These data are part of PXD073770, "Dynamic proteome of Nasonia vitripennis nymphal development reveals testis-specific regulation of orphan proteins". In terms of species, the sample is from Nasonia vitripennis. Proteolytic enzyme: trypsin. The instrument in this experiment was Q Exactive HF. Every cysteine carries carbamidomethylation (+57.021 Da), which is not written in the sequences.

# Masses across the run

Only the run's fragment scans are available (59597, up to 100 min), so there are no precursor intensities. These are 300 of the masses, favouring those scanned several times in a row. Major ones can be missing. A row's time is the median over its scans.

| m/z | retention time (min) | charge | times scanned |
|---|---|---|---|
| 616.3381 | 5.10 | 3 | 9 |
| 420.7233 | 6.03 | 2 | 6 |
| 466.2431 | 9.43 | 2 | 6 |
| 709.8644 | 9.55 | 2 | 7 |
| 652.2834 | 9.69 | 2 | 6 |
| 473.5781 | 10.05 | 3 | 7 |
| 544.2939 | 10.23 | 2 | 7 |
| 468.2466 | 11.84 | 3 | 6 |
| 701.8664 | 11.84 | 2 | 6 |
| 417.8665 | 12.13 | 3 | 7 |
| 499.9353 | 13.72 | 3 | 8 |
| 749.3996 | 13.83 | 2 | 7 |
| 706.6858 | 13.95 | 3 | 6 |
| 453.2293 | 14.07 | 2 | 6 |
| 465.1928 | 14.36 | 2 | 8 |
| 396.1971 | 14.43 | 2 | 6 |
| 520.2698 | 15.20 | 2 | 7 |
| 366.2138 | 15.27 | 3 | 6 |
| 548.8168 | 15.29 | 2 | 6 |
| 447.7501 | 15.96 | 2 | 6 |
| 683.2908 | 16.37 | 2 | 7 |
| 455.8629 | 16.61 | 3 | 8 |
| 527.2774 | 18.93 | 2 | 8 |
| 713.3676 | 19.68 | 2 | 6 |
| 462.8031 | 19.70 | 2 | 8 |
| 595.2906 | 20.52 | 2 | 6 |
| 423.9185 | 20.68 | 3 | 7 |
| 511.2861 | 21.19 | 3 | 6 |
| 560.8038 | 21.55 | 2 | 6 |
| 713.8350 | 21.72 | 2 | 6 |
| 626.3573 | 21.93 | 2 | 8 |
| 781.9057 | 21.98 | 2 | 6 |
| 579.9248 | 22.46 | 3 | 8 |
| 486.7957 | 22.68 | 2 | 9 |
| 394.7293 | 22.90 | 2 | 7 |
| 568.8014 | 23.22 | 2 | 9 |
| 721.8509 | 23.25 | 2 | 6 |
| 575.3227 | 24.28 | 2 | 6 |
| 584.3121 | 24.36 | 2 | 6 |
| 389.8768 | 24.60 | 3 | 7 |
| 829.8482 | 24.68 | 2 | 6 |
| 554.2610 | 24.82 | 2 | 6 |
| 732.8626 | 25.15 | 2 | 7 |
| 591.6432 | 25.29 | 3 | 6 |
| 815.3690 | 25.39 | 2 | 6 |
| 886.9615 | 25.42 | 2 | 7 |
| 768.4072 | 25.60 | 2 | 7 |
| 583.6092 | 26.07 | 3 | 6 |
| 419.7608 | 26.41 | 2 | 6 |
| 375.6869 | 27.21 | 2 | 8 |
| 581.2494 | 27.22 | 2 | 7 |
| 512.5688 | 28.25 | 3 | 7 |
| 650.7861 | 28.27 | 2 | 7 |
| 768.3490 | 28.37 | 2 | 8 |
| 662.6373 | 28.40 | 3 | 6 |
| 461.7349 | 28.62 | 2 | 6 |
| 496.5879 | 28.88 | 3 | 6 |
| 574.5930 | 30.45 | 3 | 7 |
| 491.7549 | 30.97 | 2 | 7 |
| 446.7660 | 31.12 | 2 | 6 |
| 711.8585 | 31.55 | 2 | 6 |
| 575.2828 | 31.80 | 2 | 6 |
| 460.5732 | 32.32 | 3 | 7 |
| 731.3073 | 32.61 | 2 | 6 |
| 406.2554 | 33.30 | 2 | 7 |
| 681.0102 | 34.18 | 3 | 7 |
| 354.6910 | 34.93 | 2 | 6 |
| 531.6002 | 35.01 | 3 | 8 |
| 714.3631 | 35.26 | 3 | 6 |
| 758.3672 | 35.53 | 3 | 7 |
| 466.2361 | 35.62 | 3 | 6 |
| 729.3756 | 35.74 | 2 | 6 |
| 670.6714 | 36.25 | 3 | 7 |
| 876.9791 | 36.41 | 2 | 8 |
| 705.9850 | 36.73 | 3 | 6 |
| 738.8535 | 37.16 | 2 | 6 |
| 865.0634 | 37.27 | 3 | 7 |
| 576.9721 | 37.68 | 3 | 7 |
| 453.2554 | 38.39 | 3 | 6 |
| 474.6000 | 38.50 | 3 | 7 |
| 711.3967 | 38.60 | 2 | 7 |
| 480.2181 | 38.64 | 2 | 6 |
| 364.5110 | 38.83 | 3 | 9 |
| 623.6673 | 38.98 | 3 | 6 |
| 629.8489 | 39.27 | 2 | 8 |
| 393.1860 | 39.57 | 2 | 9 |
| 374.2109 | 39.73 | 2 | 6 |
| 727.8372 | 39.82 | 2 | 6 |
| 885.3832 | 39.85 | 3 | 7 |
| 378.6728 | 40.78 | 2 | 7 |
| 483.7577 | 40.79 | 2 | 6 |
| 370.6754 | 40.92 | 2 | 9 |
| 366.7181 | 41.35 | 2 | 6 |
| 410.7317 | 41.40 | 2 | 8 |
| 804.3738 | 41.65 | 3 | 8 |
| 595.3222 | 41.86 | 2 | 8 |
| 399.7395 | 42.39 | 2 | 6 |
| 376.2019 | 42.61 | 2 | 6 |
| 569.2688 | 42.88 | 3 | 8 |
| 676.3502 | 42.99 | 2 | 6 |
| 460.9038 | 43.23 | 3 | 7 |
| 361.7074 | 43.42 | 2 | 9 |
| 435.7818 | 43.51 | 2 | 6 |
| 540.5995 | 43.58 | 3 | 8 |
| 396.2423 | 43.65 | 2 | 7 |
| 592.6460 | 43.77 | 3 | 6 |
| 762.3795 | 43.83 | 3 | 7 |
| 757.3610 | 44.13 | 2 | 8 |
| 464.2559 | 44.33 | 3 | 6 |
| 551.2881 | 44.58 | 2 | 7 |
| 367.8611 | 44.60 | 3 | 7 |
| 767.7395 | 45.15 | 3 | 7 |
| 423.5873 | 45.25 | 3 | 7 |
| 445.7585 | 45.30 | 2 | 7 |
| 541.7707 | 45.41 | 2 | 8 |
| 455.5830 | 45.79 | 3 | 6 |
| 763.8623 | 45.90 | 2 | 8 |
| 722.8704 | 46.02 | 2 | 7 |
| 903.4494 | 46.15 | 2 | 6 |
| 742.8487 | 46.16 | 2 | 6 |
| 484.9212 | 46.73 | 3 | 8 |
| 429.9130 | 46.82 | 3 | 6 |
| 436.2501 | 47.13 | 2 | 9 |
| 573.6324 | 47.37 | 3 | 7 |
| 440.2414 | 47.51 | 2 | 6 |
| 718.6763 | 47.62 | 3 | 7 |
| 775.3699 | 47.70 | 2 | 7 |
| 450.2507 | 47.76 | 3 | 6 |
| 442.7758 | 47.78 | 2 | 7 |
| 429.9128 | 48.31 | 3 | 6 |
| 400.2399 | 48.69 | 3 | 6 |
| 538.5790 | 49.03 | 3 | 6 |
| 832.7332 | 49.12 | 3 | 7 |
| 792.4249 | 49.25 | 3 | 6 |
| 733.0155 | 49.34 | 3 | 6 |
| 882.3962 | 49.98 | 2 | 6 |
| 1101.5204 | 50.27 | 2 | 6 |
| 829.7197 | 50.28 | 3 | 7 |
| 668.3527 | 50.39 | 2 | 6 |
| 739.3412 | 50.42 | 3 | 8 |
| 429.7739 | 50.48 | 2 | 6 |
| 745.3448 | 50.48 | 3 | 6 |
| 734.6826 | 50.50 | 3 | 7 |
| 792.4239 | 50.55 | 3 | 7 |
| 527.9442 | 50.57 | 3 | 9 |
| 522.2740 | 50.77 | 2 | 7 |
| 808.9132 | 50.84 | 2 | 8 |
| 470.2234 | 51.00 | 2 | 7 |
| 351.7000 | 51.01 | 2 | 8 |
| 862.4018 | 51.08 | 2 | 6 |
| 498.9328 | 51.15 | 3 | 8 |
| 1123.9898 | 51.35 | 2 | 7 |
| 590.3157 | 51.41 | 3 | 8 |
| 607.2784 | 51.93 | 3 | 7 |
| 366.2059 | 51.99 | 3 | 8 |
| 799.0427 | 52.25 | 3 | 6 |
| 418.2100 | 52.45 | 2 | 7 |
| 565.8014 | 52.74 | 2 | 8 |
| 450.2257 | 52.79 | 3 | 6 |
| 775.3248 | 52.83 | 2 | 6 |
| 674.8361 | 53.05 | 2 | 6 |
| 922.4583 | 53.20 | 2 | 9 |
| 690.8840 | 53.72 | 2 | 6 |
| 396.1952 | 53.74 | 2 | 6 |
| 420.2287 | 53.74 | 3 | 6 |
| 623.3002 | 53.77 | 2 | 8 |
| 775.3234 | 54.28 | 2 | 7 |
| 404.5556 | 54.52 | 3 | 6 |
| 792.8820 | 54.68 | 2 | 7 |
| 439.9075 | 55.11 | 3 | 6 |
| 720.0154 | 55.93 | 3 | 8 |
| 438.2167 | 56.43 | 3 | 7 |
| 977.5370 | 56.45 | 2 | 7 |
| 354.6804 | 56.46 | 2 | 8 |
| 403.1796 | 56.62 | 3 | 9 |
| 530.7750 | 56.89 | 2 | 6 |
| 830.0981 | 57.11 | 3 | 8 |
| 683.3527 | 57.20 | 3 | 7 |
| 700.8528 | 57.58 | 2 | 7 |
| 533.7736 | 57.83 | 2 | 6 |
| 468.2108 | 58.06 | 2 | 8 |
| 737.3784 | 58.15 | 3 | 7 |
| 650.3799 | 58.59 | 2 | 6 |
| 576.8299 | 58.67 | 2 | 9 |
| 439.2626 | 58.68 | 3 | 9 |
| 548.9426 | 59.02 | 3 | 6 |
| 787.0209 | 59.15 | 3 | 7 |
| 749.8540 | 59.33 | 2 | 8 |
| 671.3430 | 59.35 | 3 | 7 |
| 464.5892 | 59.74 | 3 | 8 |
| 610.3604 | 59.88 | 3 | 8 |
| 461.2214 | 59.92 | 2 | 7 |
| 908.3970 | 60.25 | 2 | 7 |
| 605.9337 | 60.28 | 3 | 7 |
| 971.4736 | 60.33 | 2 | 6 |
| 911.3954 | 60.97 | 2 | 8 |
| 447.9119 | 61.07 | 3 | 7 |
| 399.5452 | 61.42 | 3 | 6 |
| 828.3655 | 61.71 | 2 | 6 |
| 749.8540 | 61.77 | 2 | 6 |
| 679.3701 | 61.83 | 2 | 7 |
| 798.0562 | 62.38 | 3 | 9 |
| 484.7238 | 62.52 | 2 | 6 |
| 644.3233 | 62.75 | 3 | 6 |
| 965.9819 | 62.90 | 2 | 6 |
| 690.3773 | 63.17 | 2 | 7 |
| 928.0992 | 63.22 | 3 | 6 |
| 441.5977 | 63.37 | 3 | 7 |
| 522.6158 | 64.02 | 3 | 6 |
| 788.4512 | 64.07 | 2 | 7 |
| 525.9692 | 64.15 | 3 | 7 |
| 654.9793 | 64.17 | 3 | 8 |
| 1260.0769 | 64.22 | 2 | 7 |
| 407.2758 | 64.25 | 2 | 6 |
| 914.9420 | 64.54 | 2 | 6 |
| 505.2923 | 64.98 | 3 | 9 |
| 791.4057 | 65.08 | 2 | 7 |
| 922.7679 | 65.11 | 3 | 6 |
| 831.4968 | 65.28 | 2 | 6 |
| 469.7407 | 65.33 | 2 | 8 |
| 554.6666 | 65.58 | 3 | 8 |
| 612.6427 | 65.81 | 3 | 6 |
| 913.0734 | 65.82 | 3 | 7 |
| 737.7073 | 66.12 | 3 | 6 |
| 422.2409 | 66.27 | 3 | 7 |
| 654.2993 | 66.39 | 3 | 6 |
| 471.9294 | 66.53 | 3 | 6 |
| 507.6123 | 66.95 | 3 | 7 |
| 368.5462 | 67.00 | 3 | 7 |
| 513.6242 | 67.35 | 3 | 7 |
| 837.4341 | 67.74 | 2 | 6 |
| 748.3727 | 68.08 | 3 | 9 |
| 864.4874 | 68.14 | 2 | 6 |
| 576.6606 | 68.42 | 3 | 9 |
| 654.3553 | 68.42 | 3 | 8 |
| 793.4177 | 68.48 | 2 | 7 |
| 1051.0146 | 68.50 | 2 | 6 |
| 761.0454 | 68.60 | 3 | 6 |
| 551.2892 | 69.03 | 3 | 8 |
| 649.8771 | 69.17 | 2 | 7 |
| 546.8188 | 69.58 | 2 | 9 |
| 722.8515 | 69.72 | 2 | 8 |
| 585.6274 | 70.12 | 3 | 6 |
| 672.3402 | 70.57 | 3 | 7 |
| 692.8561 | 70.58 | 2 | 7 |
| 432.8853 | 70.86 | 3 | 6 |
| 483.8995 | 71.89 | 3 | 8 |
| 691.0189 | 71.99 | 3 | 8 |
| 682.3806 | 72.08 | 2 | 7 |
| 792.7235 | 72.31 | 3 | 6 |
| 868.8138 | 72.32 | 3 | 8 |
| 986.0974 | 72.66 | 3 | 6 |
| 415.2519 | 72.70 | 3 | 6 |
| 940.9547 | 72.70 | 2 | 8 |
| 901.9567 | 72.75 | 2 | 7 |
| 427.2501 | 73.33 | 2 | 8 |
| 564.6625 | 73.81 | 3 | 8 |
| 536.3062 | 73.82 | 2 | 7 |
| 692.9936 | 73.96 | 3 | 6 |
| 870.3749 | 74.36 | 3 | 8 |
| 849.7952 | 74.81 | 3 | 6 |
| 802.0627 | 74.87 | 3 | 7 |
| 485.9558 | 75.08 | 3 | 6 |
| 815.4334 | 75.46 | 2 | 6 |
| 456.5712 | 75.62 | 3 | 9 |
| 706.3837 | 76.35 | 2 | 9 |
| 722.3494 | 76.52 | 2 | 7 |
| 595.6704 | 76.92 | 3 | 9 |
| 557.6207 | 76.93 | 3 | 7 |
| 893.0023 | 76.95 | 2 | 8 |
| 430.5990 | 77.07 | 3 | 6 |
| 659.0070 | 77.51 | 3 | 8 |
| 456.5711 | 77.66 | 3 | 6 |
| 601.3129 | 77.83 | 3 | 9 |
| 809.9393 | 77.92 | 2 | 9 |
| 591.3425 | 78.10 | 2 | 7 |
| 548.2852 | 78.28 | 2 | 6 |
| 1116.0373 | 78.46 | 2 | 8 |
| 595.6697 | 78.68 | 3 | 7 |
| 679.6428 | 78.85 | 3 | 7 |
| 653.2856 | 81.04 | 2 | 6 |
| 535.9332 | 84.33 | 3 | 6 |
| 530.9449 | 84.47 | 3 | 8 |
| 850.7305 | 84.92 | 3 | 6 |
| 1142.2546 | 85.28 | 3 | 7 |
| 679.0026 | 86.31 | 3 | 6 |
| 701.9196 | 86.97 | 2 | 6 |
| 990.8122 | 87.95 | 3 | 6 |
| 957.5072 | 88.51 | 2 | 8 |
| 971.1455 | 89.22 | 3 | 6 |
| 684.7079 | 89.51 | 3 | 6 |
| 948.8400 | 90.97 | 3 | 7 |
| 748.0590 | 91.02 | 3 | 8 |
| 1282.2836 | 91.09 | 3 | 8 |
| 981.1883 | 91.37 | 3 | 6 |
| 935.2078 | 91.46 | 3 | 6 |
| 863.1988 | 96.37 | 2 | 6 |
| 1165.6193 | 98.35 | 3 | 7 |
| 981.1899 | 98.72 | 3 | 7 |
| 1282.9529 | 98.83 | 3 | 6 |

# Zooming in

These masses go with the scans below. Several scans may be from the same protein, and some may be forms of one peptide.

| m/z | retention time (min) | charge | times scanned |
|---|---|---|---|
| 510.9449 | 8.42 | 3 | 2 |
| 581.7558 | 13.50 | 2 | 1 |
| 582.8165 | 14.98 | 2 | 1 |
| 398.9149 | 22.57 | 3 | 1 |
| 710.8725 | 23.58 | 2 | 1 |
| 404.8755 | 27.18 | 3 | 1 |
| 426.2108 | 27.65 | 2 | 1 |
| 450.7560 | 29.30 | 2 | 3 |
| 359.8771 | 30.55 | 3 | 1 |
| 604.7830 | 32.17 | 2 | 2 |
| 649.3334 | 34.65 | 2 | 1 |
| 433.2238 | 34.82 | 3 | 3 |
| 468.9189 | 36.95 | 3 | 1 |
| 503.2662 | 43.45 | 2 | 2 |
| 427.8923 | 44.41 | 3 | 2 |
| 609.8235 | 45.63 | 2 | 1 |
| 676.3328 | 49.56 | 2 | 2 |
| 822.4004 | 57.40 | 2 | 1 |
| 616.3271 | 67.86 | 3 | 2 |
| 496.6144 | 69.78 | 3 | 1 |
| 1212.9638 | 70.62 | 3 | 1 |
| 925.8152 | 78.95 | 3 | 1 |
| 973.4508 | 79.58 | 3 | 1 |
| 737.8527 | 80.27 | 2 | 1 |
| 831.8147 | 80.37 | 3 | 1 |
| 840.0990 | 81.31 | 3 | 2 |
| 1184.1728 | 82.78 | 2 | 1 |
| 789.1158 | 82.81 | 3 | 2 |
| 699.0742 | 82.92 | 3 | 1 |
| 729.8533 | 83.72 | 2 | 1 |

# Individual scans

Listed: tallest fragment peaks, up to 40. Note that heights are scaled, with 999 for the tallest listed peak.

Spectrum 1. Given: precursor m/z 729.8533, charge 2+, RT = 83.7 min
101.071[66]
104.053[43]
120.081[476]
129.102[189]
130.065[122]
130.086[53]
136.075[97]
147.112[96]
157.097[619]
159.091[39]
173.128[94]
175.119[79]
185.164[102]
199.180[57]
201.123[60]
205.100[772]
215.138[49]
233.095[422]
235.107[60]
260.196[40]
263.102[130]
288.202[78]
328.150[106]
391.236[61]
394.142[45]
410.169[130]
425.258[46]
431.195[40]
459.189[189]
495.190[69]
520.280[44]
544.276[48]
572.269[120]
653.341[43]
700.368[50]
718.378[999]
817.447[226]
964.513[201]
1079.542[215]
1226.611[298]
Peak identities: {"y1+": 147.112, "y2+": 260.196, "y3+": 391.236, "y4+": 520.280, "y6+": 718.378, "y7+": 817.447, "y8+": 964.513, "y9+": 1079.542, "y10+": 1226.611, "b2+": 233.095, "b4+": 495.190, "y1-H2O+": 129.102, "y1-NH3+": 130.086, "y6-H2O+": 700.368, "a2+": 205.100, "internal-FD-CO": 235.107, "internal-FD": 263.102, "internal-PTE": 328.150, "internal-MFD": 394.142, "internal-FDF": 410.169, "internal-PTEM": 459.189, "internal-PTEMI": 572.269, "M immonium": 104.053, "F immonium": 120.081}
Candidate: TMFDFVPTEMIK
Estimated confidence: almost certain, 99%

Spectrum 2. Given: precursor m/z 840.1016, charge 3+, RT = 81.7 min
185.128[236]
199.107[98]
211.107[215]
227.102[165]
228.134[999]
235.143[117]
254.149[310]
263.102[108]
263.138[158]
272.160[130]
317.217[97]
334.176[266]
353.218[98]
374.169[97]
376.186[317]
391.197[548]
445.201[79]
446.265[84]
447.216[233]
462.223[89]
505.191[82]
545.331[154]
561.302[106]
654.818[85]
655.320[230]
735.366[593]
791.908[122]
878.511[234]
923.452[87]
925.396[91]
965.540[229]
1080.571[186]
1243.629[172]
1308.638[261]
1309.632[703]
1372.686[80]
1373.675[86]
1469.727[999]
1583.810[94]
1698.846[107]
Peak identities: {"y3+": 317.217, "y4+": 446.265, "y5+": 545.331, "y8+": 878.511, "y9+": 965.540, "y10+": 1080.571, "y11+": 1243.629, "y13+": 1469.727, "y13++": 735.366, "y14++": 791.908, "b2+": 228.134, "b3+": 391.197, "b5+": 561.302, "b2-NH3+": 211.107, "b3-NH3+": 374.169, "internal-AI": 185.128, "internal-PE-CO": 199.107, "internal-PE": 227.102, "internal-YV-CO": 235.143, "internal-FD": 263.102, "internal-YV": 263.138, "internal-YVA": 334.176, "internal-IFD": 376.186, "internal-PEYD": 505.191}
Candidate: VQYVAIFDLPEYDSPHVVEGLK
Estimated confidence: almost certain, 99%

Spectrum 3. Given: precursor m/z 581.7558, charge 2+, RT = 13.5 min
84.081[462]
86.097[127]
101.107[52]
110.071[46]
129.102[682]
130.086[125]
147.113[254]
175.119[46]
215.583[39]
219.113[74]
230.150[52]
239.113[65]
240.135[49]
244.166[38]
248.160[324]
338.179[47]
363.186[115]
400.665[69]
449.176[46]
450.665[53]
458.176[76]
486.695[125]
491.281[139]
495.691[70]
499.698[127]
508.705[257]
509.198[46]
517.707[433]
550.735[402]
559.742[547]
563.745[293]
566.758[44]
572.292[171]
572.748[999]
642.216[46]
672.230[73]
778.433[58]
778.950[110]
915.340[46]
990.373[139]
Peak identities: nothing assigned
Candidate: not identified

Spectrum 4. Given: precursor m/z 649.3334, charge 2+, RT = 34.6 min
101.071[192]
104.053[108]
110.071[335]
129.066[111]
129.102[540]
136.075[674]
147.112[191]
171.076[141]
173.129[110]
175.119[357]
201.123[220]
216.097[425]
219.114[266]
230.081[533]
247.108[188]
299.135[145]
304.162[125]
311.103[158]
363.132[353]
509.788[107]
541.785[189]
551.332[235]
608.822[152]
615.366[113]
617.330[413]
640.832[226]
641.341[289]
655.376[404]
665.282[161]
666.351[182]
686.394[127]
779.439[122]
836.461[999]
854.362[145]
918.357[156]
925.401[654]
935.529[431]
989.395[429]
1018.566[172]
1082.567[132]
Peak identities: {"y1+": 147.112, "y4+": 551.332, "y5+": 666.351, "y6+": 779.439, "y7+": 836.461, "y8+": 935.529, "y9+": 1082.567, "y9++": 541.785, "b2+": 216.097, "b3+": 363.132, "y1-H2O+": 129.102, "y9-CH4SO+": 1018.566, "y9-CH4SO++": 509.788, "b3-CH4SO+": 299.135, "parent-CH4SO++": 617.330, "M immonium": 104.053}
Candidate: TNM(+15.99)VGLDTFRK
Estimated confidence: almost certain, 99%

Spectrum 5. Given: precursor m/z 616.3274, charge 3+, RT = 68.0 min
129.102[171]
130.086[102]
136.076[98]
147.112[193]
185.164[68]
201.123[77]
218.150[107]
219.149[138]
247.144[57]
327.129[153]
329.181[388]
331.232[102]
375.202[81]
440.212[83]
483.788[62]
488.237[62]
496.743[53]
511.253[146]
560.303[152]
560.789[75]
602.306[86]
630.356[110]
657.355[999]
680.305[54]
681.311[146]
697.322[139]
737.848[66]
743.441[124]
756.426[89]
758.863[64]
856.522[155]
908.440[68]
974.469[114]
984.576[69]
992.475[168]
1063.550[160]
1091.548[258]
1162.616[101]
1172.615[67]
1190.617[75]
Peak identities: {"y9+": 992.475, "y9++": 496.743, "y10+": 1091.548, "y11+": 1190.617, "y9-H2O+": 974.469, "y9-NH3++": 488.237, "y11-H2O+": 1172.615}
Candidate: AAVAALCVVPSSAM(+15.99)ISQR
Estimated confidence: about even, 50%
Other contenders: KRYVATEFTGESFLAK (less likely, 20%)
Another sequence also explains some of the peaks.
Further peaks fit a co-eluting peptide: VFQLLNQAGIK (2+, m/z 615.86): y1+ 147.112, b2+ 247.144, b3+ 375.202, y6+ 630.356, y7+ 743.441, y8+ 856.522

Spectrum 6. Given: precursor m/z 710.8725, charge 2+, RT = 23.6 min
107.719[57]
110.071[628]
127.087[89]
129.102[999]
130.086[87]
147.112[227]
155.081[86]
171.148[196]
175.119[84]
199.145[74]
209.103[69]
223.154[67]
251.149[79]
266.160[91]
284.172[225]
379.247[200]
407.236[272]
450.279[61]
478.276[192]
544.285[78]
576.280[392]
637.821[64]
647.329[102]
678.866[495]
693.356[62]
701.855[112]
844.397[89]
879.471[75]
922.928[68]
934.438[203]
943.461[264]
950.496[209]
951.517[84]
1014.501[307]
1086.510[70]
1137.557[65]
Peak identities: {"y1+": 147.112, "y2+": 284.172, "y7+": 844.397, "y8+": 943.461, "y9+": 1014.501, "y10++": 576.280, "b4+": 407.236, "b5+": 478.276, "b11+": 1137.557, "b12++": 637.821, "y1-NH3+": 130.086, "y2-H2O+": 266.160, "y8-CH4SO+": 879.471, "y9-CH4SO+": 950.496, "y10-CH4SO++": 544.285, "a2+": 129.102, "a4+": 379.247, "a5+": 450.279, "parent-CH4SO++": 678.866, "parent-H2O++": 701.855, "internal-HA": 209.103, "internal-LH-CO": 223.154, "internal-LH": 251.149, "H immonium": 110.071}
Candidate: GVLHAVEQM(+15.99)GVHK
Estimated confidence: almost certain, 99%

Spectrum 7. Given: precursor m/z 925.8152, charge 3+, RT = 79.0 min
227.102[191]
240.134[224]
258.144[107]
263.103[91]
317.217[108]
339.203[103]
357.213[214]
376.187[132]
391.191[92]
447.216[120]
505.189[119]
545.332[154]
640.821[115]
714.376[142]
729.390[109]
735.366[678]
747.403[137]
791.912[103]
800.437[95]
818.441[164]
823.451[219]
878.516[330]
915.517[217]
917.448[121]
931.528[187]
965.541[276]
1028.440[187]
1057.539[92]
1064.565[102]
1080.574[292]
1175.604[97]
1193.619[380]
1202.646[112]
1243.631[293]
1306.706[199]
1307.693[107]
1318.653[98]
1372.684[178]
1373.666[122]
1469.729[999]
Relative to scan 2, the neutral mass is about 257.14 Da heavier. Shared peaks include scan 2's y5+, y8+, y9+, y10+, y11+, y13+, y13++ and y14++. Moved by the same mass: scan 2's b5+ to 818.441 (b7+ here).
Peak identities: {"y3+": 317.217, "y5+": 545.332, "y8+": 878.516, "y9+": 965.541, "y10+": 1080.574, "y11+": 1243.631, "y12+": 1372.684, "y13+": 1469.729, "y13++": 735.366, "y14++": 791.912, "y19++": 1064.565, "b2+": 258.144, "b3+": 357.213, "b6+": 747.403, "b7+": 818.441, "b8+": 931.528, "b10+": 1193.619, "b11+": 1306.706, "b2-H2O+": 240.134, "b3-H2O+": 339.203, "b6-H2O+": 729.390, "b7-H2O+": 800.437, "b10-H2O+": 1175.604, "internal-PE": 227.102, "internal-FD": 263.103, "internal-IFD": 376.187}
Candidate: EKVQYVAIFDLPEYDSPHVVEGLK
Estimated confidence: almost certain, 99%

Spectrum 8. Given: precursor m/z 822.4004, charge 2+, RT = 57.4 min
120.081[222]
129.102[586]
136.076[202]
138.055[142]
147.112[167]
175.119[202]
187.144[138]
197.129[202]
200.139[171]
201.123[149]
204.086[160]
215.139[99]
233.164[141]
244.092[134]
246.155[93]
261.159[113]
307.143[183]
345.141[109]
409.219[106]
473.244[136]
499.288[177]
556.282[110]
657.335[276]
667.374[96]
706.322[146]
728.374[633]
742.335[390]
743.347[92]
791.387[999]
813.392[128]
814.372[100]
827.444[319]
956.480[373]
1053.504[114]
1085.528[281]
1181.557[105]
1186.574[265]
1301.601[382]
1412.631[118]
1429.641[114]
Peak identities: {"y1+": 175.119, "y2+": 246.155, "y3+": 409.219, "y4+": 556.282, "y5+": 657.335, "y6+": 728.374, "y7+": 827.444, "y8+": 956.480, "y9+": 1085.528, "y10+": 1186.574, "y11+": 1301.601, "y12+": 1429.641, "b2+": 215.139, "y12-NH3+": 1412.631, "y12-H2O++": 706.322, "b2-H2O+": 197.129, "a2+": 187.144, "parent-H2O++": 813.392, "internal-QD": 244.092, "internal-TQD": 345.141, "F immonium": 120.081, "Y immonium": 136.076}
Candidate: LTQDTEEVATFYAR
Estimated confidence: almost certain, 99%

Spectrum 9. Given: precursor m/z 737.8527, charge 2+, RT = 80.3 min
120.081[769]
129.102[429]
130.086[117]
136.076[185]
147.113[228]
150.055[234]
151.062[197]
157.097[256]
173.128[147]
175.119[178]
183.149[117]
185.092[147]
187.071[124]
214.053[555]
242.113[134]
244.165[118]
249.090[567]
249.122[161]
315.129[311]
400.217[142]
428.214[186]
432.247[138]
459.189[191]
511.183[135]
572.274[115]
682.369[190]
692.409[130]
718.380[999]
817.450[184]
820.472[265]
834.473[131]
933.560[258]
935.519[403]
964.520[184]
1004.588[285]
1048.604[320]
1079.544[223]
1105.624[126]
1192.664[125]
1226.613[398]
Relative to scan 1, this peptide measures about 16.00 Da heavier. Shared peaks include that scan's y1+, y6+, y7+, y8+, y9+ and y10+. Moved by the same mass: that scan's b2+ to 249.090, b4+ to 511.183.
Peak identities: {"y1+": 147.113, "y6+": 718.380, "y7+": 817.450, "y8+": 964.520, "y9+": 1079.544, "y10+": 1226.613, "b2+": 249.090, "b4+": 511.183, "y1-H2O+": 129.102, "y1-NH3+": 130.086, "b2-CH4SO+": 185.092, "internal-PTEM": 459.189, "internal-PTEMI": 572.274, "F immonium": 120.081}
Candidate: TM(+15.99)FDFVPTEMIK
Estimated confidence: almost certain, 99%
Further peaks fit a co-eluting peptide: AGGEIITFDQLALK (2+, m/z 738.41): b4+ 315.129, b5+ 428.214, y7+ 834.473, y8+ 935.519, y9+ 1048.604

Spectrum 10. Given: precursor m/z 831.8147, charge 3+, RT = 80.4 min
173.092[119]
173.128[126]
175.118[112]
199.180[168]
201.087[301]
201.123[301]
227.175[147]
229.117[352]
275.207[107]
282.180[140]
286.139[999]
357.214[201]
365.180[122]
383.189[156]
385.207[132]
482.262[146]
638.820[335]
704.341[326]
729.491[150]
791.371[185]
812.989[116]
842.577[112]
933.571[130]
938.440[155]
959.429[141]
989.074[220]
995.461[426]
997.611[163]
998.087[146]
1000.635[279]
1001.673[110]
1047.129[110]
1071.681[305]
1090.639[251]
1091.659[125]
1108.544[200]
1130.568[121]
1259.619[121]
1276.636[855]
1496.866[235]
Peak identities: {"y2+": 275.207, "y6+": 729.491, "y7+": 842.577, "y9+": 1000.635, "y10+": 1071.681, "y14+": 1496.866, "y15++": 812.989, "y17++": 933.571, "y19++": 1047.129, "y20++": 1090.639, "b2+": 201.087, "y18-NH3++": 989.074, "b4-H2O+": 383.189, "b5-H2O+": 482.262, "a2+": 173.092}
Candidate: EALSVQLQKPDNVASAIVEIIKK
Estimated confidence: almost certain, 99%

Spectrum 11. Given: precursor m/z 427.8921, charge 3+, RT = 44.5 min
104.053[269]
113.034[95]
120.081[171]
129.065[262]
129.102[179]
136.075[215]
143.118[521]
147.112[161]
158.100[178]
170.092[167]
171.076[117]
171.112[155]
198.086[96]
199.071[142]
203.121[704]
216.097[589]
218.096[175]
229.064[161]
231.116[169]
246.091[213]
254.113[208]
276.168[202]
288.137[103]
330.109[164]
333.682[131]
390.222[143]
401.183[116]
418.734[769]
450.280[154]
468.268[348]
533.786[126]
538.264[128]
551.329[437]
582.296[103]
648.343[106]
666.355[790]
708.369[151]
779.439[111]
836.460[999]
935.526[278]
Against scan 4, the neutral mass is about 16.00 Da lighter. The peaks in common include scan 4's b2+, y1+, y4+, y5+, y6+, y7+ and y8+. Moved by the same mass, divided by the ion's charge: that scan's y9++ to 533.786.
Peak identities: {"y1+": 147.112, "y3+": 450.280, "y4+": 551.329, "y4++": 276.168, "y5+": 666.355, "y5++": 333.682, "y6+": 779.439, "y6++": 390.222, "y7+": 836.460, "y7++": 418.734, "y8+": 935.526, "y8++": 468.268, "y9++": 533.786, "b2+": 216.097, "y1-H2O+": 129.102, "y5-H2O+": 648.343, "y10-NH3++": 582.296, "b2-H2O+": 198.086, "b2-NH3+": 199.071, "b3-NH3+": 330.109, "internal-GL-CO": 143.118, "internal-GL": 171.112, "internal-MV-CO": 203.121, "internal-NM-CO": 218.096, "internal-MV": 231.116, "internal-NM": 246.091, "internal-MVG": 288.137, "M immonium": 104.053, "F immonium": 120.081}
Candidate: TNMVGLDTFRK
Estimated confidence: almost certain, 99%

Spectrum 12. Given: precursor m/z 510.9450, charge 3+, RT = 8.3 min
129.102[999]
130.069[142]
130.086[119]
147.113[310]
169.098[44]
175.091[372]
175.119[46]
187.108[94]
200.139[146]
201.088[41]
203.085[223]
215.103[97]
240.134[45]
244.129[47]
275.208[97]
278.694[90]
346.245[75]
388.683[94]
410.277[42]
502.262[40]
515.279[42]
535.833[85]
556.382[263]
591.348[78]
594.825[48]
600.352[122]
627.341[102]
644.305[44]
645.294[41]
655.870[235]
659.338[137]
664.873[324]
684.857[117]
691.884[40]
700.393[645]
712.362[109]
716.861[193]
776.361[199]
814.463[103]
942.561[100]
Peak identities: nothing assigned
Candidate: unknown

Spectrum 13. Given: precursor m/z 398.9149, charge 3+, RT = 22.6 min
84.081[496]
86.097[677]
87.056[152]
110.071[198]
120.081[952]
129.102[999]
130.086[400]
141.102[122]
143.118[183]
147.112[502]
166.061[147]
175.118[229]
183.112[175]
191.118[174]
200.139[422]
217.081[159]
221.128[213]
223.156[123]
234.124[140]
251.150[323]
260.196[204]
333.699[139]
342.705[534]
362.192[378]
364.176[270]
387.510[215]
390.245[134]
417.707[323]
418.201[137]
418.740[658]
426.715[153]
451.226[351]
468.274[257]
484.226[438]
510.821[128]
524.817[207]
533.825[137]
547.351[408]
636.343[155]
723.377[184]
Peak identities: {"y1+": 147.112, "y2+": 260.196, "b7++": 418.740, "b8++": 468.274, "b9++": 524.817, "y1-H2O+": 129.102, "y1-NH3+": 130.086, "K-NH3 immonium": 84.081, "L/I immonium": 86.097}
Candidate: TLRPRPDVLK
Estimated confidence: highly likely, 90%

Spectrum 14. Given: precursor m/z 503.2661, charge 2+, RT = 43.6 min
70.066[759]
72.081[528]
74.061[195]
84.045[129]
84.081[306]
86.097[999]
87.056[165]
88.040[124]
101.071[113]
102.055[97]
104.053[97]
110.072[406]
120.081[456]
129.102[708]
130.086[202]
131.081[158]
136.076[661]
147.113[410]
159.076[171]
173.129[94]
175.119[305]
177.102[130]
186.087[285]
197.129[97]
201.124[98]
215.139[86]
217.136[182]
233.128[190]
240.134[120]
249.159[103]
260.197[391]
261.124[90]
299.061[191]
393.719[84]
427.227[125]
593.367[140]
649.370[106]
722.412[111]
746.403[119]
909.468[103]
Peak identities: nothing assigned
Candidate: no confident match

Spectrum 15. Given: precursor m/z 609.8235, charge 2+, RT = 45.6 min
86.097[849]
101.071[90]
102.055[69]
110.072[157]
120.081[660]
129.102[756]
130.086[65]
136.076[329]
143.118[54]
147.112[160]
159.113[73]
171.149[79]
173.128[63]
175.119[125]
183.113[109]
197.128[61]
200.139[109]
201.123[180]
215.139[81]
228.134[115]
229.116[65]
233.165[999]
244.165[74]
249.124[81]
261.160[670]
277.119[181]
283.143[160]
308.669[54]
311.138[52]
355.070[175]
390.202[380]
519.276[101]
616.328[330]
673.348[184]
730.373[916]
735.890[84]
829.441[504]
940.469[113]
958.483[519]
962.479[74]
Peak identities: {"y1+": 147.112, "y5+": 519.276, "y6+": 616.328, "y6++": 308.669, "y7+": 673.348, "y8+": 730.373, "y9+": 829.441, "y10+": 958.483, "b2+": 261.160, "b3+": 390.202, "y1-H2O+": 129.102, "y1-NH3+": 130.086, "y10-H2O+": 940.469, "a2+": 233.165, "internal-EV-CO": 201.123, "internal-EV": 229.116, "internal-FE-CO": 249.124, "internal-FE": 277.119, "L/I immonium": 86.097, "E immonium": 102.055, "F immonium": 120.081}
Candidate: LFEVGGPPSSTK
Estimated confidence: almost certain, 99%

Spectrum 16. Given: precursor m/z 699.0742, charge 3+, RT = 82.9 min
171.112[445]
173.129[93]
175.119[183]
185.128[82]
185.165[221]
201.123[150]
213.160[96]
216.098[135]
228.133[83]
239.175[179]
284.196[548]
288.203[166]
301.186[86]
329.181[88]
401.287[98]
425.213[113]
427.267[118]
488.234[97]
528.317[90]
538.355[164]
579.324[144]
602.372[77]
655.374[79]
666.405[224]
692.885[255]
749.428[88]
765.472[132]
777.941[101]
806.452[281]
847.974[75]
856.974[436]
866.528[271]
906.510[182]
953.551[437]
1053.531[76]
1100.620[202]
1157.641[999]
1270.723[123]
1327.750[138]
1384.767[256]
Peak identities: {"y1+": 175.119, "y2+": 288.203, "y3+": 401.287, "y5+": 666.405, "y6+": 765.472, "y7+": 866.528, "y8+": 953.551, "y9+": 1100.620, "y10+": 1157.641, "y10++": 579.324, "y11+": 1270.723, "y12+": 1327.750, "y13+": 1384.767, "y13++": 692.885, "y14++": 749.428, "y15++": 777.941, "y16++": 806.452, "y17++": 856.974, "y18++": 906.510, "b2+": 171.112, "b3+": 284.196, "y12-H2O++": 655.374, "internal-VT-CO": 173.129, "internal-AI": 185.128, "internal-IV-CO": 185.165, "internal-VT": 201.123, "internal-IV": 213.160, "internal-TGG": 216.098, "internal-VQ": 228.133, "internal-TVQ": 329.181}
Candidate: VAIVTGGLGGIGFSTVQHLLR
Estimated confidence: almost certain, 99%

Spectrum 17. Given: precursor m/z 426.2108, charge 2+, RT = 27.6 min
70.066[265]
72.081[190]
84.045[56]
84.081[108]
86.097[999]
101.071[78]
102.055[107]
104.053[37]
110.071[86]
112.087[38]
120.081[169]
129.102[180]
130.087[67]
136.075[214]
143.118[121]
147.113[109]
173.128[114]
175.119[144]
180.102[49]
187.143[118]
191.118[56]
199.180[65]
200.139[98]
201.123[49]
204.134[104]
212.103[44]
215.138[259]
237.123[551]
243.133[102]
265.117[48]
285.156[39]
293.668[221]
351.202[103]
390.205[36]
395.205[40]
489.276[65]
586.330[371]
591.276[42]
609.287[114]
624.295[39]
Peak identities: {"y1+": 147.113, "y2+": 204.134, "y3+": 351.202, "y5+": 609.287, "b2+": 243.133, "y1-H2O+": 129.102, "y1-NH3+": 130.087, "y5-H2O+": 591.276, "a2+": 215.138, "E-H2O immonium": 84.045, "K-NH3 immonium": 84.081, "L/I immonium": 86.097, "E immonium": 102.055, "F immonium": 120.081}
Candidate: LEEEFGK
Estimated confidence: almost certain, 98%

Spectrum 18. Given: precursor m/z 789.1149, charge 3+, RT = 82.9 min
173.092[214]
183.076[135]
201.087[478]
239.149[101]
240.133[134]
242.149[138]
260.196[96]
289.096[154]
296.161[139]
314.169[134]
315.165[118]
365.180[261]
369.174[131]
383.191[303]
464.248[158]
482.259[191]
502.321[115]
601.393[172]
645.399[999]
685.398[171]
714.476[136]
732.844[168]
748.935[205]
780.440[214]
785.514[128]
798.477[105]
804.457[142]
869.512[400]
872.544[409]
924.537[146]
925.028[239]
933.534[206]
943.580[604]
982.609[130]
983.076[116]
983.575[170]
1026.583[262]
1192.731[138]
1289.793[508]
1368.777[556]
Compared with scan 10, this peptide measures about 128.10 Da lighter. Recurring here: scan 10's b2+. Moved by the same mass: that scan's y6+ to 601.393 (y5+ here), y7+ to 714.476 (y6+ here), y9+ to 872.544 (y8+ here), y10+ to 943.580 (y9+ here), y14+ to 1368.777 (y13+ here).
Peak identities: {"y2+": 260.196, "y4+": 502.321, "y5+": 601.393, "y6+": 714.476, "y7+": 785.514, "y8+": 872.544, "y9+": 943.580, "y13+": 1368.777, "y14++": 748.935, "y16++": 869.512, "y17++": 933.534, "y18++": 983.076, "y19++": 1026.583, "b2+": 201.087, "b3+": 314.169, "y15-NH3++": 804.457, "y17-H2O++": 924.537, "y17-NH3++": 925.028, "b2-H2O+": 183.076, "b3-H2O+": 296.161, "b4-H2O+": 383.191, "b5-H2O+": 482.259, "a2+": 173.092, "internal-QL": 242.149, "internal-SVQ": 315.165, "y18++ M+1": 983.575}
Candidate: EALSVQLQKPDNVASAIVEIIK
Estimated confidence: almost certain, 99%
Further peaks fit a co-eluting peptide: QCPPLIAILTAQPR (2+, m/z 789.45): b2+ 289.096, y6+ 685.398, y7+ 798.477, y9+ 982.609, y11+ 1192.731, y12+ 1289.793

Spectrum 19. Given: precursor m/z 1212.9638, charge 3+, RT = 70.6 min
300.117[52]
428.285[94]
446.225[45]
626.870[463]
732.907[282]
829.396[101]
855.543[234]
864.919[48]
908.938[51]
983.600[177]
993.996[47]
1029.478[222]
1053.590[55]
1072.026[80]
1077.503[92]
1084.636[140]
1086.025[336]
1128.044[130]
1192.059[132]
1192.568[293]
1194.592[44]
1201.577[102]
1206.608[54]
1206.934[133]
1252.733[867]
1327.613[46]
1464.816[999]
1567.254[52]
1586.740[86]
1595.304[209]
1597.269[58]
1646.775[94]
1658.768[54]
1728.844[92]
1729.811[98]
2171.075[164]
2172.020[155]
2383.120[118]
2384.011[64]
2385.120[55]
Peak identities: nothing assigned
Candidate: unknown

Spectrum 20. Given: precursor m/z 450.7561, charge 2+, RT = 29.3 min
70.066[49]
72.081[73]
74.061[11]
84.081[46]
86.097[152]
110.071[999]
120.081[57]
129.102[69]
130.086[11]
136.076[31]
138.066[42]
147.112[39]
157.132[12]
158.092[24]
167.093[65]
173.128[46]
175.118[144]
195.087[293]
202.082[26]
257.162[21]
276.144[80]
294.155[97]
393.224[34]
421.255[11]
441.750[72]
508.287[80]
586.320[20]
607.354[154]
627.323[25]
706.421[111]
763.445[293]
Peak identities: {"y1+": 175.118, "y3+": 421.255, "y4+": 508.287, "y5+": 607.354, "y6+": 706.421, "y7+": 763.445, "b2+": 195.087, "b3+": 294.155, "b4+": 393.224, "b6+": 627.323, "y1-NH3+": 158.092, "y2-NH3+": 257.162, "b3-H2O+": 276.144, "a2+": 167.093, "parent-H2O++": 441.750, "V immonium": 72.081, "H immonium": 110.071, "F immonium": 120.081}
Candidate: HGVVSFVR
Estimated confidence: almost certain, 99%

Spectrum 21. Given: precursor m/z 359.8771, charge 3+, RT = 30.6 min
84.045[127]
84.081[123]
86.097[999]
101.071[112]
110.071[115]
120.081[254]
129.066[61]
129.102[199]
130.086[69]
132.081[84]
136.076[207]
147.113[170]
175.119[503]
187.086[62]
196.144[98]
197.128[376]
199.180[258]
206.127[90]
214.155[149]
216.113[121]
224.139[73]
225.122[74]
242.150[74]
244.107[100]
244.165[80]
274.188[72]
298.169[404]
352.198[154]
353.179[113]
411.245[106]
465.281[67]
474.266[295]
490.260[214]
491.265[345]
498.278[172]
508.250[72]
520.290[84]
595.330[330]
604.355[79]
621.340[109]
Peak identities: {"y1+": 175.119, "y2+": 274.188, "y3+": 411.245, "y3++": 206.127, "y4+": 498.278, "y5+": 595.330, "y5++": 298.169, "b2+": 242.150, "b2-H2O+": 224.139, "b2-NH3+": 225.122, "b3-H2O+": 352.198, "b3-NH3+": 353.179, "b4-H2O+": 465.281, "a1+": 101.071, "a2+": 214.155, "Q-NH3 immonium": 84.045, "L/I immonium": 86.097, "H immonium": 110.071}
Candidate: QLQIPSHVR
Estimated confidence: almost certain, 99%

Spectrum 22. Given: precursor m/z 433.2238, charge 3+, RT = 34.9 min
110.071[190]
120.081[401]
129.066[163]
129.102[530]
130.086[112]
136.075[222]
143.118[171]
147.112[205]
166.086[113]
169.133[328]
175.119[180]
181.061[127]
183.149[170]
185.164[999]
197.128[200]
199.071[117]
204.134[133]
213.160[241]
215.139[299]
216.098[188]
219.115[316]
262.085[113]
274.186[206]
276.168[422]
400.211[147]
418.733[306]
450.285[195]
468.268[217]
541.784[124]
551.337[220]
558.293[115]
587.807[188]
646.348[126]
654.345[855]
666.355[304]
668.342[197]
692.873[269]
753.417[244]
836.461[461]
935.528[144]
The same neutral mass as scan 4, in a different charge state and at about the same time. Shared peaks include scan 4's b2+, y1+, y5+, y7+, y8+ and y9++.
Peak identities: {"y1+": 147.112, "y3+": 450.285, "y4++": 276.168, "y5+": 666.355, "y7+": 836.461, "y7++": 418.733, "y8+": 935.528, "y8++": 468.268, "y9++": 541.784, "b2+": 216.098, "y1-H2O+": 129.102, "y1-NH3+": 130.086, "b2-NH3+": 199.071, "F immonium": 120.081}
Candidate: TNM(+15.99)VGLDTFRK
Estimated confidence: almost certain, 99%

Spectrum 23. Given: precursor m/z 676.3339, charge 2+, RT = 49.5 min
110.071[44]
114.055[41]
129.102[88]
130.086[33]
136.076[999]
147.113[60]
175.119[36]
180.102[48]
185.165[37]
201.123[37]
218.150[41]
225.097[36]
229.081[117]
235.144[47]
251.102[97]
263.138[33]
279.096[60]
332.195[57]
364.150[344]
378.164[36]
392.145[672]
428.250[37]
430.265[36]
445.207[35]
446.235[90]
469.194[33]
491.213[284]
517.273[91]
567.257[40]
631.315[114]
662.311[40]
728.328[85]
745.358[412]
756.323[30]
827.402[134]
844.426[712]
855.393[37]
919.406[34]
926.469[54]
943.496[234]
Peak identities: nothing assigned
Candidate: no reliable match

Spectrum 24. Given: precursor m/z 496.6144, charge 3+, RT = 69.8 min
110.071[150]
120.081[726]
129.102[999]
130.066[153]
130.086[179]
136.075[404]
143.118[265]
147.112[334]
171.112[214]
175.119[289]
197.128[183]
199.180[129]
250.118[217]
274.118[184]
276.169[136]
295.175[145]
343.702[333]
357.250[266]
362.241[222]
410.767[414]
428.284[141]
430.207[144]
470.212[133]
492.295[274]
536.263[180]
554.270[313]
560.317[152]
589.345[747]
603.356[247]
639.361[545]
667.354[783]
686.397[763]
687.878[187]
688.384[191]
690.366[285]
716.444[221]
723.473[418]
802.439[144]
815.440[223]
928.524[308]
Peak identities: {"y1+": 175.119, "y4+": 492.295, "y5+": 589.345, "y5++": 295.175, "y6+": 686.397, "y6++": 343.702, "y7+": 815.440, "y8+": 928.524, "y12++": 687.878, "b2+": 171.112, "b5+": 560.317, "b7+": 802.439, "a2+": 143.118, "F immonium": 120.081, "y12++ M+1": 688.384}
Candidate: IGNFKIEPPGLFR
Estimated confidence: highly likely, 90%
Further peaks fit a co-eluting peptide: RYFSLPPVVAPLK (3+, m/z 496.30): y1+ 147.112, y3+ 357.250, y4+ 428.284, b4+ 554.270, b5+ 667.354, y7+ 723.473

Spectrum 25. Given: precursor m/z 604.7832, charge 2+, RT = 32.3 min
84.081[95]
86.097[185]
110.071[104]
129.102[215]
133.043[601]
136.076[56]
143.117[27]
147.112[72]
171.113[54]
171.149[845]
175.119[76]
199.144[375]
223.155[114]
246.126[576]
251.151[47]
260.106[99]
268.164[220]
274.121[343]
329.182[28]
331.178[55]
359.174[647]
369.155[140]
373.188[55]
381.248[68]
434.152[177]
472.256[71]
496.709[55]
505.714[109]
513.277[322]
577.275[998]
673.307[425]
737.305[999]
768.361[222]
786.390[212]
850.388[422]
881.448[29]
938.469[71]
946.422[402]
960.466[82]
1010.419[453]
Peak identities: {"y1+": 175.119, "y5+": 577.275, "y6+": 737.305, "y6++": 369.155, "y7+": 850.388, "y8+": 1010.419, "y8++": 505.714, "b2+": 199.144, "b3+": 359.174, "b4+": 472.256, "y5-CH4SO+": 513.277, "y6-CH4SO+": 673.307, "y7-CH4SO+": 786.390, "y8-CH4SO+": 946.422, "y8-H2O++": 496.709, "a2+": 171.149, "a3+": 331.178, "internal-CI-CO": 246.126, "internal-VC": 260.106, "internal-CI": 274.121, "internal-VCI": 373.188, "internal-CIC": 434.152, "L/I immonium": 86.097, "C(cam) immonium": 133.043}
Candidate: VVCICPGM(+15.99)TR
Estimated confidence: almost certain, 99%

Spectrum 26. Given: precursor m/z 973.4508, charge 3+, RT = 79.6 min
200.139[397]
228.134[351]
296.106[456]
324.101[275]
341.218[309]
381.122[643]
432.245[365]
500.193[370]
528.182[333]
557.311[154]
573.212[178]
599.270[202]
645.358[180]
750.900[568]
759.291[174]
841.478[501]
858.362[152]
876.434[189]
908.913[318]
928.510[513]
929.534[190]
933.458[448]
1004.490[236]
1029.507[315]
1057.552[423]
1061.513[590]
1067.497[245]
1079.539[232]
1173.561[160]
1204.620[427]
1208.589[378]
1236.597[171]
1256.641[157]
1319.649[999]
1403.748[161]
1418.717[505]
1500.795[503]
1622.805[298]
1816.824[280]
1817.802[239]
Peak identities: {"y12+": 1403.748, "y13+": 1500.795, "y13++": 750.900, "y19++": 1079.539, "b6+": 573.212, "b7+": 759.291, "b8+": 858.362}
Candidate: GDEGDVWVAQN(+0.98)DEPPFAVEEIKDVEK as its M+2 isotope
Estimated confidence: less likely, 35%
Other contenders: GDEGDVWVAQNDEPPFAVEEIKDVEK as its M+3 isotope (less likely, 20%); GDEGDVWVAQ(+0.98)NDEPPFAVEEIKDVEK as its M+2 isotope (less likely, 10%)
The 1 Da shift has two readings: isotope or deamidation.

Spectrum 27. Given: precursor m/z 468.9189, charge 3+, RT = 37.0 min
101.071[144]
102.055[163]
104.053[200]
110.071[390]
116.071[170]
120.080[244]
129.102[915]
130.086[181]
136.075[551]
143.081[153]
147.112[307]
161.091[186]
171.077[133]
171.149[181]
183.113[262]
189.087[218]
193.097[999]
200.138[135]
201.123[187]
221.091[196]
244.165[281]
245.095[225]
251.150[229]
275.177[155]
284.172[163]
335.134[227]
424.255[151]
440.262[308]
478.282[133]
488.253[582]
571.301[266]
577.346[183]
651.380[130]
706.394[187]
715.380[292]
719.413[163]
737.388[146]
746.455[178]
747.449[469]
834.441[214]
Against scan 6, this peptide measures about 16.00 Da lighter. The peaks in common include that scan's b5+, y1+ and y2+.
Peak identities: {"y1+": 147.112, "y2+": 284.172, "y4+": 440.262, "y5+": 571.301, "b5+": 478.282, "b6+": 577.346, "b7+": 706.394, "b8+": 834.441, "y1-NH3+": 130.086, "a2+": 129.102, "Q immonium": 101.071, "E immonium": 102.055, "M immonium": 104.053, "H immonium": 110.071}
Candidate: GVLHAVEQMGVHK
Estimated confidence: almost certain, 99%

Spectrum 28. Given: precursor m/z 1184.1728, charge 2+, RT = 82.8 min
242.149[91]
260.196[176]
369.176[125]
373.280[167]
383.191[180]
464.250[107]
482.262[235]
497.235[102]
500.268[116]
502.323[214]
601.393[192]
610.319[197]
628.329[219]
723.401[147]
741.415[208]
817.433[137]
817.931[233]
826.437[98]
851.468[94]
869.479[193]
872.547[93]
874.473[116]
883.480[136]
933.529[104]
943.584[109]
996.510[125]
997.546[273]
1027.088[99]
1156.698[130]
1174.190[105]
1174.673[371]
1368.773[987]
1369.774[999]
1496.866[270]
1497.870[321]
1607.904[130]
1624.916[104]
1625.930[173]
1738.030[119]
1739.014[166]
Peak identities: {"y2+": 260.196, "y3+": 373.280, "y4+": 502.323, "y5+": 601.393, "y8+": 872.547, "y9+": 943.584, "y11+": 1156.698, "y13+": 1368.773, "y14+": 1496.866, "y15+": 1624.916, "y16+": 1738.030, "y17++": 933.529, "b5+": 500.268, "b6+": 628.329, "b7+": 741.415, "b8+": 869.479, "b16++": 826.437, "y15-NH3+": 1607.904, "b4-H2O+": 383.191, "b5-H2O+": 482.262, "b6-H2O+": 610.319, "b7-H2O+": 723.401, "b8-H2O+": 851.468, "b16-H2O++": 817.433, "b16-NH3++": 817.931, "b17-NH3++": 874.473, "parent-NH3++": 1174.673, "internal-QL": 242.149, "internal-PDNVA": 497.235, "y13+ M+1": 1369.774, "y14+ M+1": 1497.870, "y15+ M+1": 1625.930}
Candidate: EALSVQLQKPDNVASAIVEIIK as its M+2 isotope
Estimated confidence: almost certain, 99%

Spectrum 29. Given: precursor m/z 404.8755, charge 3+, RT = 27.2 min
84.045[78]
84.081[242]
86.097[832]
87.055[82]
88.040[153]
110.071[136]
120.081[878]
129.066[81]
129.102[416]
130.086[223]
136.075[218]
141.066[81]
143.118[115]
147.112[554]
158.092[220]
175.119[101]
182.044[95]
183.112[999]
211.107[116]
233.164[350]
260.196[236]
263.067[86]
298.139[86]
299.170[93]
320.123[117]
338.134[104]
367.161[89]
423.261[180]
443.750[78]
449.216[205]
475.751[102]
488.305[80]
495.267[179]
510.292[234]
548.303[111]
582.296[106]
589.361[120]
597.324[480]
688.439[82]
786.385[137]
Peak identities: {"y1+": 147.112, "y4+": 495.267, "y5+": 582.296, "y7+": 786.385, "b3+": 299.170, "y1-H2O+": 129.102, "y1-NH3+": 130.086, "y8-NH3++": 449.216, "a1+": 87.055, "a2+": 158.092, "Q-NH3 immonium": 84.045, "K-NH3 immonium": 84.081, "L/I immonium": 86.097, "H immonium": 110.071, "F immonium": 120.081}
Candidate: NALQGFSPNHK
Estimated confidence: almost certain, 99%

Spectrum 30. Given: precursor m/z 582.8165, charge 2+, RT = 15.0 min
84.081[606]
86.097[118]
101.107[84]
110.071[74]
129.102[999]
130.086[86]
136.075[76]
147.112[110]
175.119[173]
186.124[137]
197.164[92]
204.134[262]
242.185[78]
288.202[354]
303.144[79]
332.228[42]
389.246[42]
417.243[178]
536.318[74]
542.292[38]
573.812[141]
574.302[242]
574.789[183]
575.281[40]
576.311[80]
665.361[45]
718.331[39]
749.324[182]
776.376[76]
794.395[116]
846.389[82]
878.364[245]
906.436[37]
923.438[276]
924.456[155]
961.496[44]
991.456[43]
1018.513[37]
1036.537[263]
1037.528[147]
Peak identities: {"y1+": 147.112, "y2+": 204.134, "y3+": 332.228, "y4+": 389.246, "y5+": 536.318, "y6+": 665.361, "y7+": 794.395, "y8+": 923.438, "y9+": 1036.537, "b2+": 242.185, "b6+": 776.376, "b8+": 961.496, "b9+": 1018.513, "y1-H2O+": 129.102, "y1-NH3+": 130.086, "y2-H2O+": 186.124, "y8-NH3+": 906.436, "a1+": 101.107, "parent-H2O++": 573.812, "parent-NH3++": 574.302, "K-NH3 immonium": 84.081, "L/I immonium": 86.097}
Candidate: KLEEEFGKGK
Estimated confidence: almost certain, 99%
Further peaks fit a co-eluting peptide: YRQGEDELR (2+, m/z 583.28): y1+ 175.119, y2+ 288.202, y3+ 417.243, y6+ 718.331, y7+ 846.389, b7+ 878.364

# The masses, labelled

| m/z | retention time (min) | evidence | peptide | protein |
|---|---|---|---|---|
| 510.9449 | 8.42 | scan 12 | no label | - |
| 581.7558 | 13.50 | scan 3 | no label | - |
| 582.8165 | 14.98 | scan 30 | KLEEEFGKGK | Uncharacterized protein (A0A7M7H3I1) |
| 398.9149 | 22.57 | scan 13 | TLRPRPDVLK | Serine/threonine-protein phosphatase (A0A7M7IWT6) |
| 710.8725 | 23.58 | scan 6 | GVLHAVEQM(+15.99)GVHK | Uncharacterized protein (A0A7M7H3I1) |
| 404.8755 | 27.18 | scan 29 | NALQGFSPNHK | Serine/threonine-protein phosphatase (A0A7M7IWT6) |
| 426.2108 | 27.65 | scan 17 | LEEEFGK | Uncharacterized protein (A0A7M7H3I1) |
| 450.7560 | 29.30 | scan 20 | HGVVSFVR | Uncharacterized protein (A0A7M7H3I1) |
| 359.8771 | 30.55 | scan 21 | QLQIPSHVR | ABC transporter domain-containing protein (A0A7M7LMD1) |
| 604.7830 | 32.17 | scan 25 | VVCICPGM(+15.99)TR | Uncharacterized protein (A0A7M7H3I1) |
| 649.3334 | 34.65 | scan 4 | TNM(+15.99)VGLDTFRK | Uncharacterized protein (A0A7M7H3I1) |
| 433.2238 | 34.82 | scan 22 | TNM(+15.99)VGLDTFRK | Uncharacterized protein (A0A7M7H3I1) |
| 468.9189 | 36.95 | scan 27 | GVLHAVEQMGVHK | Uncharacterized protein (A0A7M7H3I1) |
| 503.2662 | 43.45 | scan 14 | no label | - |
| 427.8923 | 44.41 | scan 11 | TNMVGLDTFRK | Uncharacterized protein (A0A7M7H3I1) |
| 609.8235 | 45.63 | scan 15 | LFEVGGPPSSTK | Serine/threonine-protein phosphatase (A0A7M7IWT6) |
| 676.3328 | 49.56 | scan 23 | no label | - |
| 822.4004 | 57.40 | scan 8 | LTQDTEEVATFYAR | DNA topoisomerase I (A0A7M7QED8) |
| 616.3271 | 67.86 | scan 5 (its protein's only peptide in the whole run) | AAVAALCVVPSSAM(+15.99)ISQR (only a guess) | Folylpolyglutamate synthase (A0A7M7LUM2), if the peptide is right (rests on one peptide) |
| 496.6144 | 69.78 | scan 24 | IGNFKIEPPGLFR | DNA topoisomerase I (A0A7M7QED8) |
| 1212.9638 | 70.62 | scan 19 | no label | - |
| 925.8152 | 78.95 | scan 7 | EKVQYVAIFDLPEYDSPHVVEGLK | Uncharacterized protein (A0A7M7H3I1) |
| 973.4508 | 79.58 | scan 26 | GDEGDVWVAQN(+0.98)DEPPFAVEEIKDVEK as its M+2 isotope (only a guess) | Uncharacterized protein (A0A7M7H3I1), if the peptide is right |
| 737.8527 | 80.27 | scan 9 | TM(+15.99)FDFVPTEMIK | Uncharacterized protein (A0A7M7H3I1) |
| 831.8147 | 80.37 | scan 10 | EALSVQLQKPDNVASAIVEIIKK | Uncharacterized protein (A0A7M7H3I1) |
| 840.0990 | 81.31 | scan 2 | VQYVAIFDLPEYDSPHVVEGLK | Uncharacterized protein (A0A7M7H3I1) |
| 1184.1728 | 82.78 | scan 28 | EALSVQLQKPDNVASAIVEIIK as its M+2 isotope | Uncharacterized protein (A0A7M7H3I1) |
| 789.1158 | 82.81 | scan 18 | EALSVQLQKPDNVASAIVEIIK | Uncharacterized protein (A0A7M7H3I1) |
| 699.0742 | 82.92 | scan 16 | VAIVTGGLGGIGFSTVQHLLR | Uncharacterized protein (A0A7M7H3I1) |
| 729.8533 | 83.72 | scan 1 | TMFDFVPTEMIK | Uncharacterized protein (A0A7M7H3I1) |

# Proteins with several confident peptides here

- Scans 1, 2, 4, 6, 7, 9, 10, 11, 16, 17, 18, 20, 22, 25, 27, 28 and 30: 12 peptides of Uncharacterized protein (A0A7M7H3I1). These scans cover residues 45-99, 156-168, 198-205 and 218-273 of its 304 residues. Scan 26 may belong here too.
- Scans 8 and 24: 2 peptides of DNA topoisomerase I (A0A7M7QED8). These scans cover residues 505-518 and 606-618 of its 1019 residues.
- Scans 13, 15 and 29: 3 peptides of Serine/threonine-protein phosphatase (100118015, A0A7M7IWT6). These scans cover residues 37-46, 100-111 and 459-469 of its 536 residues.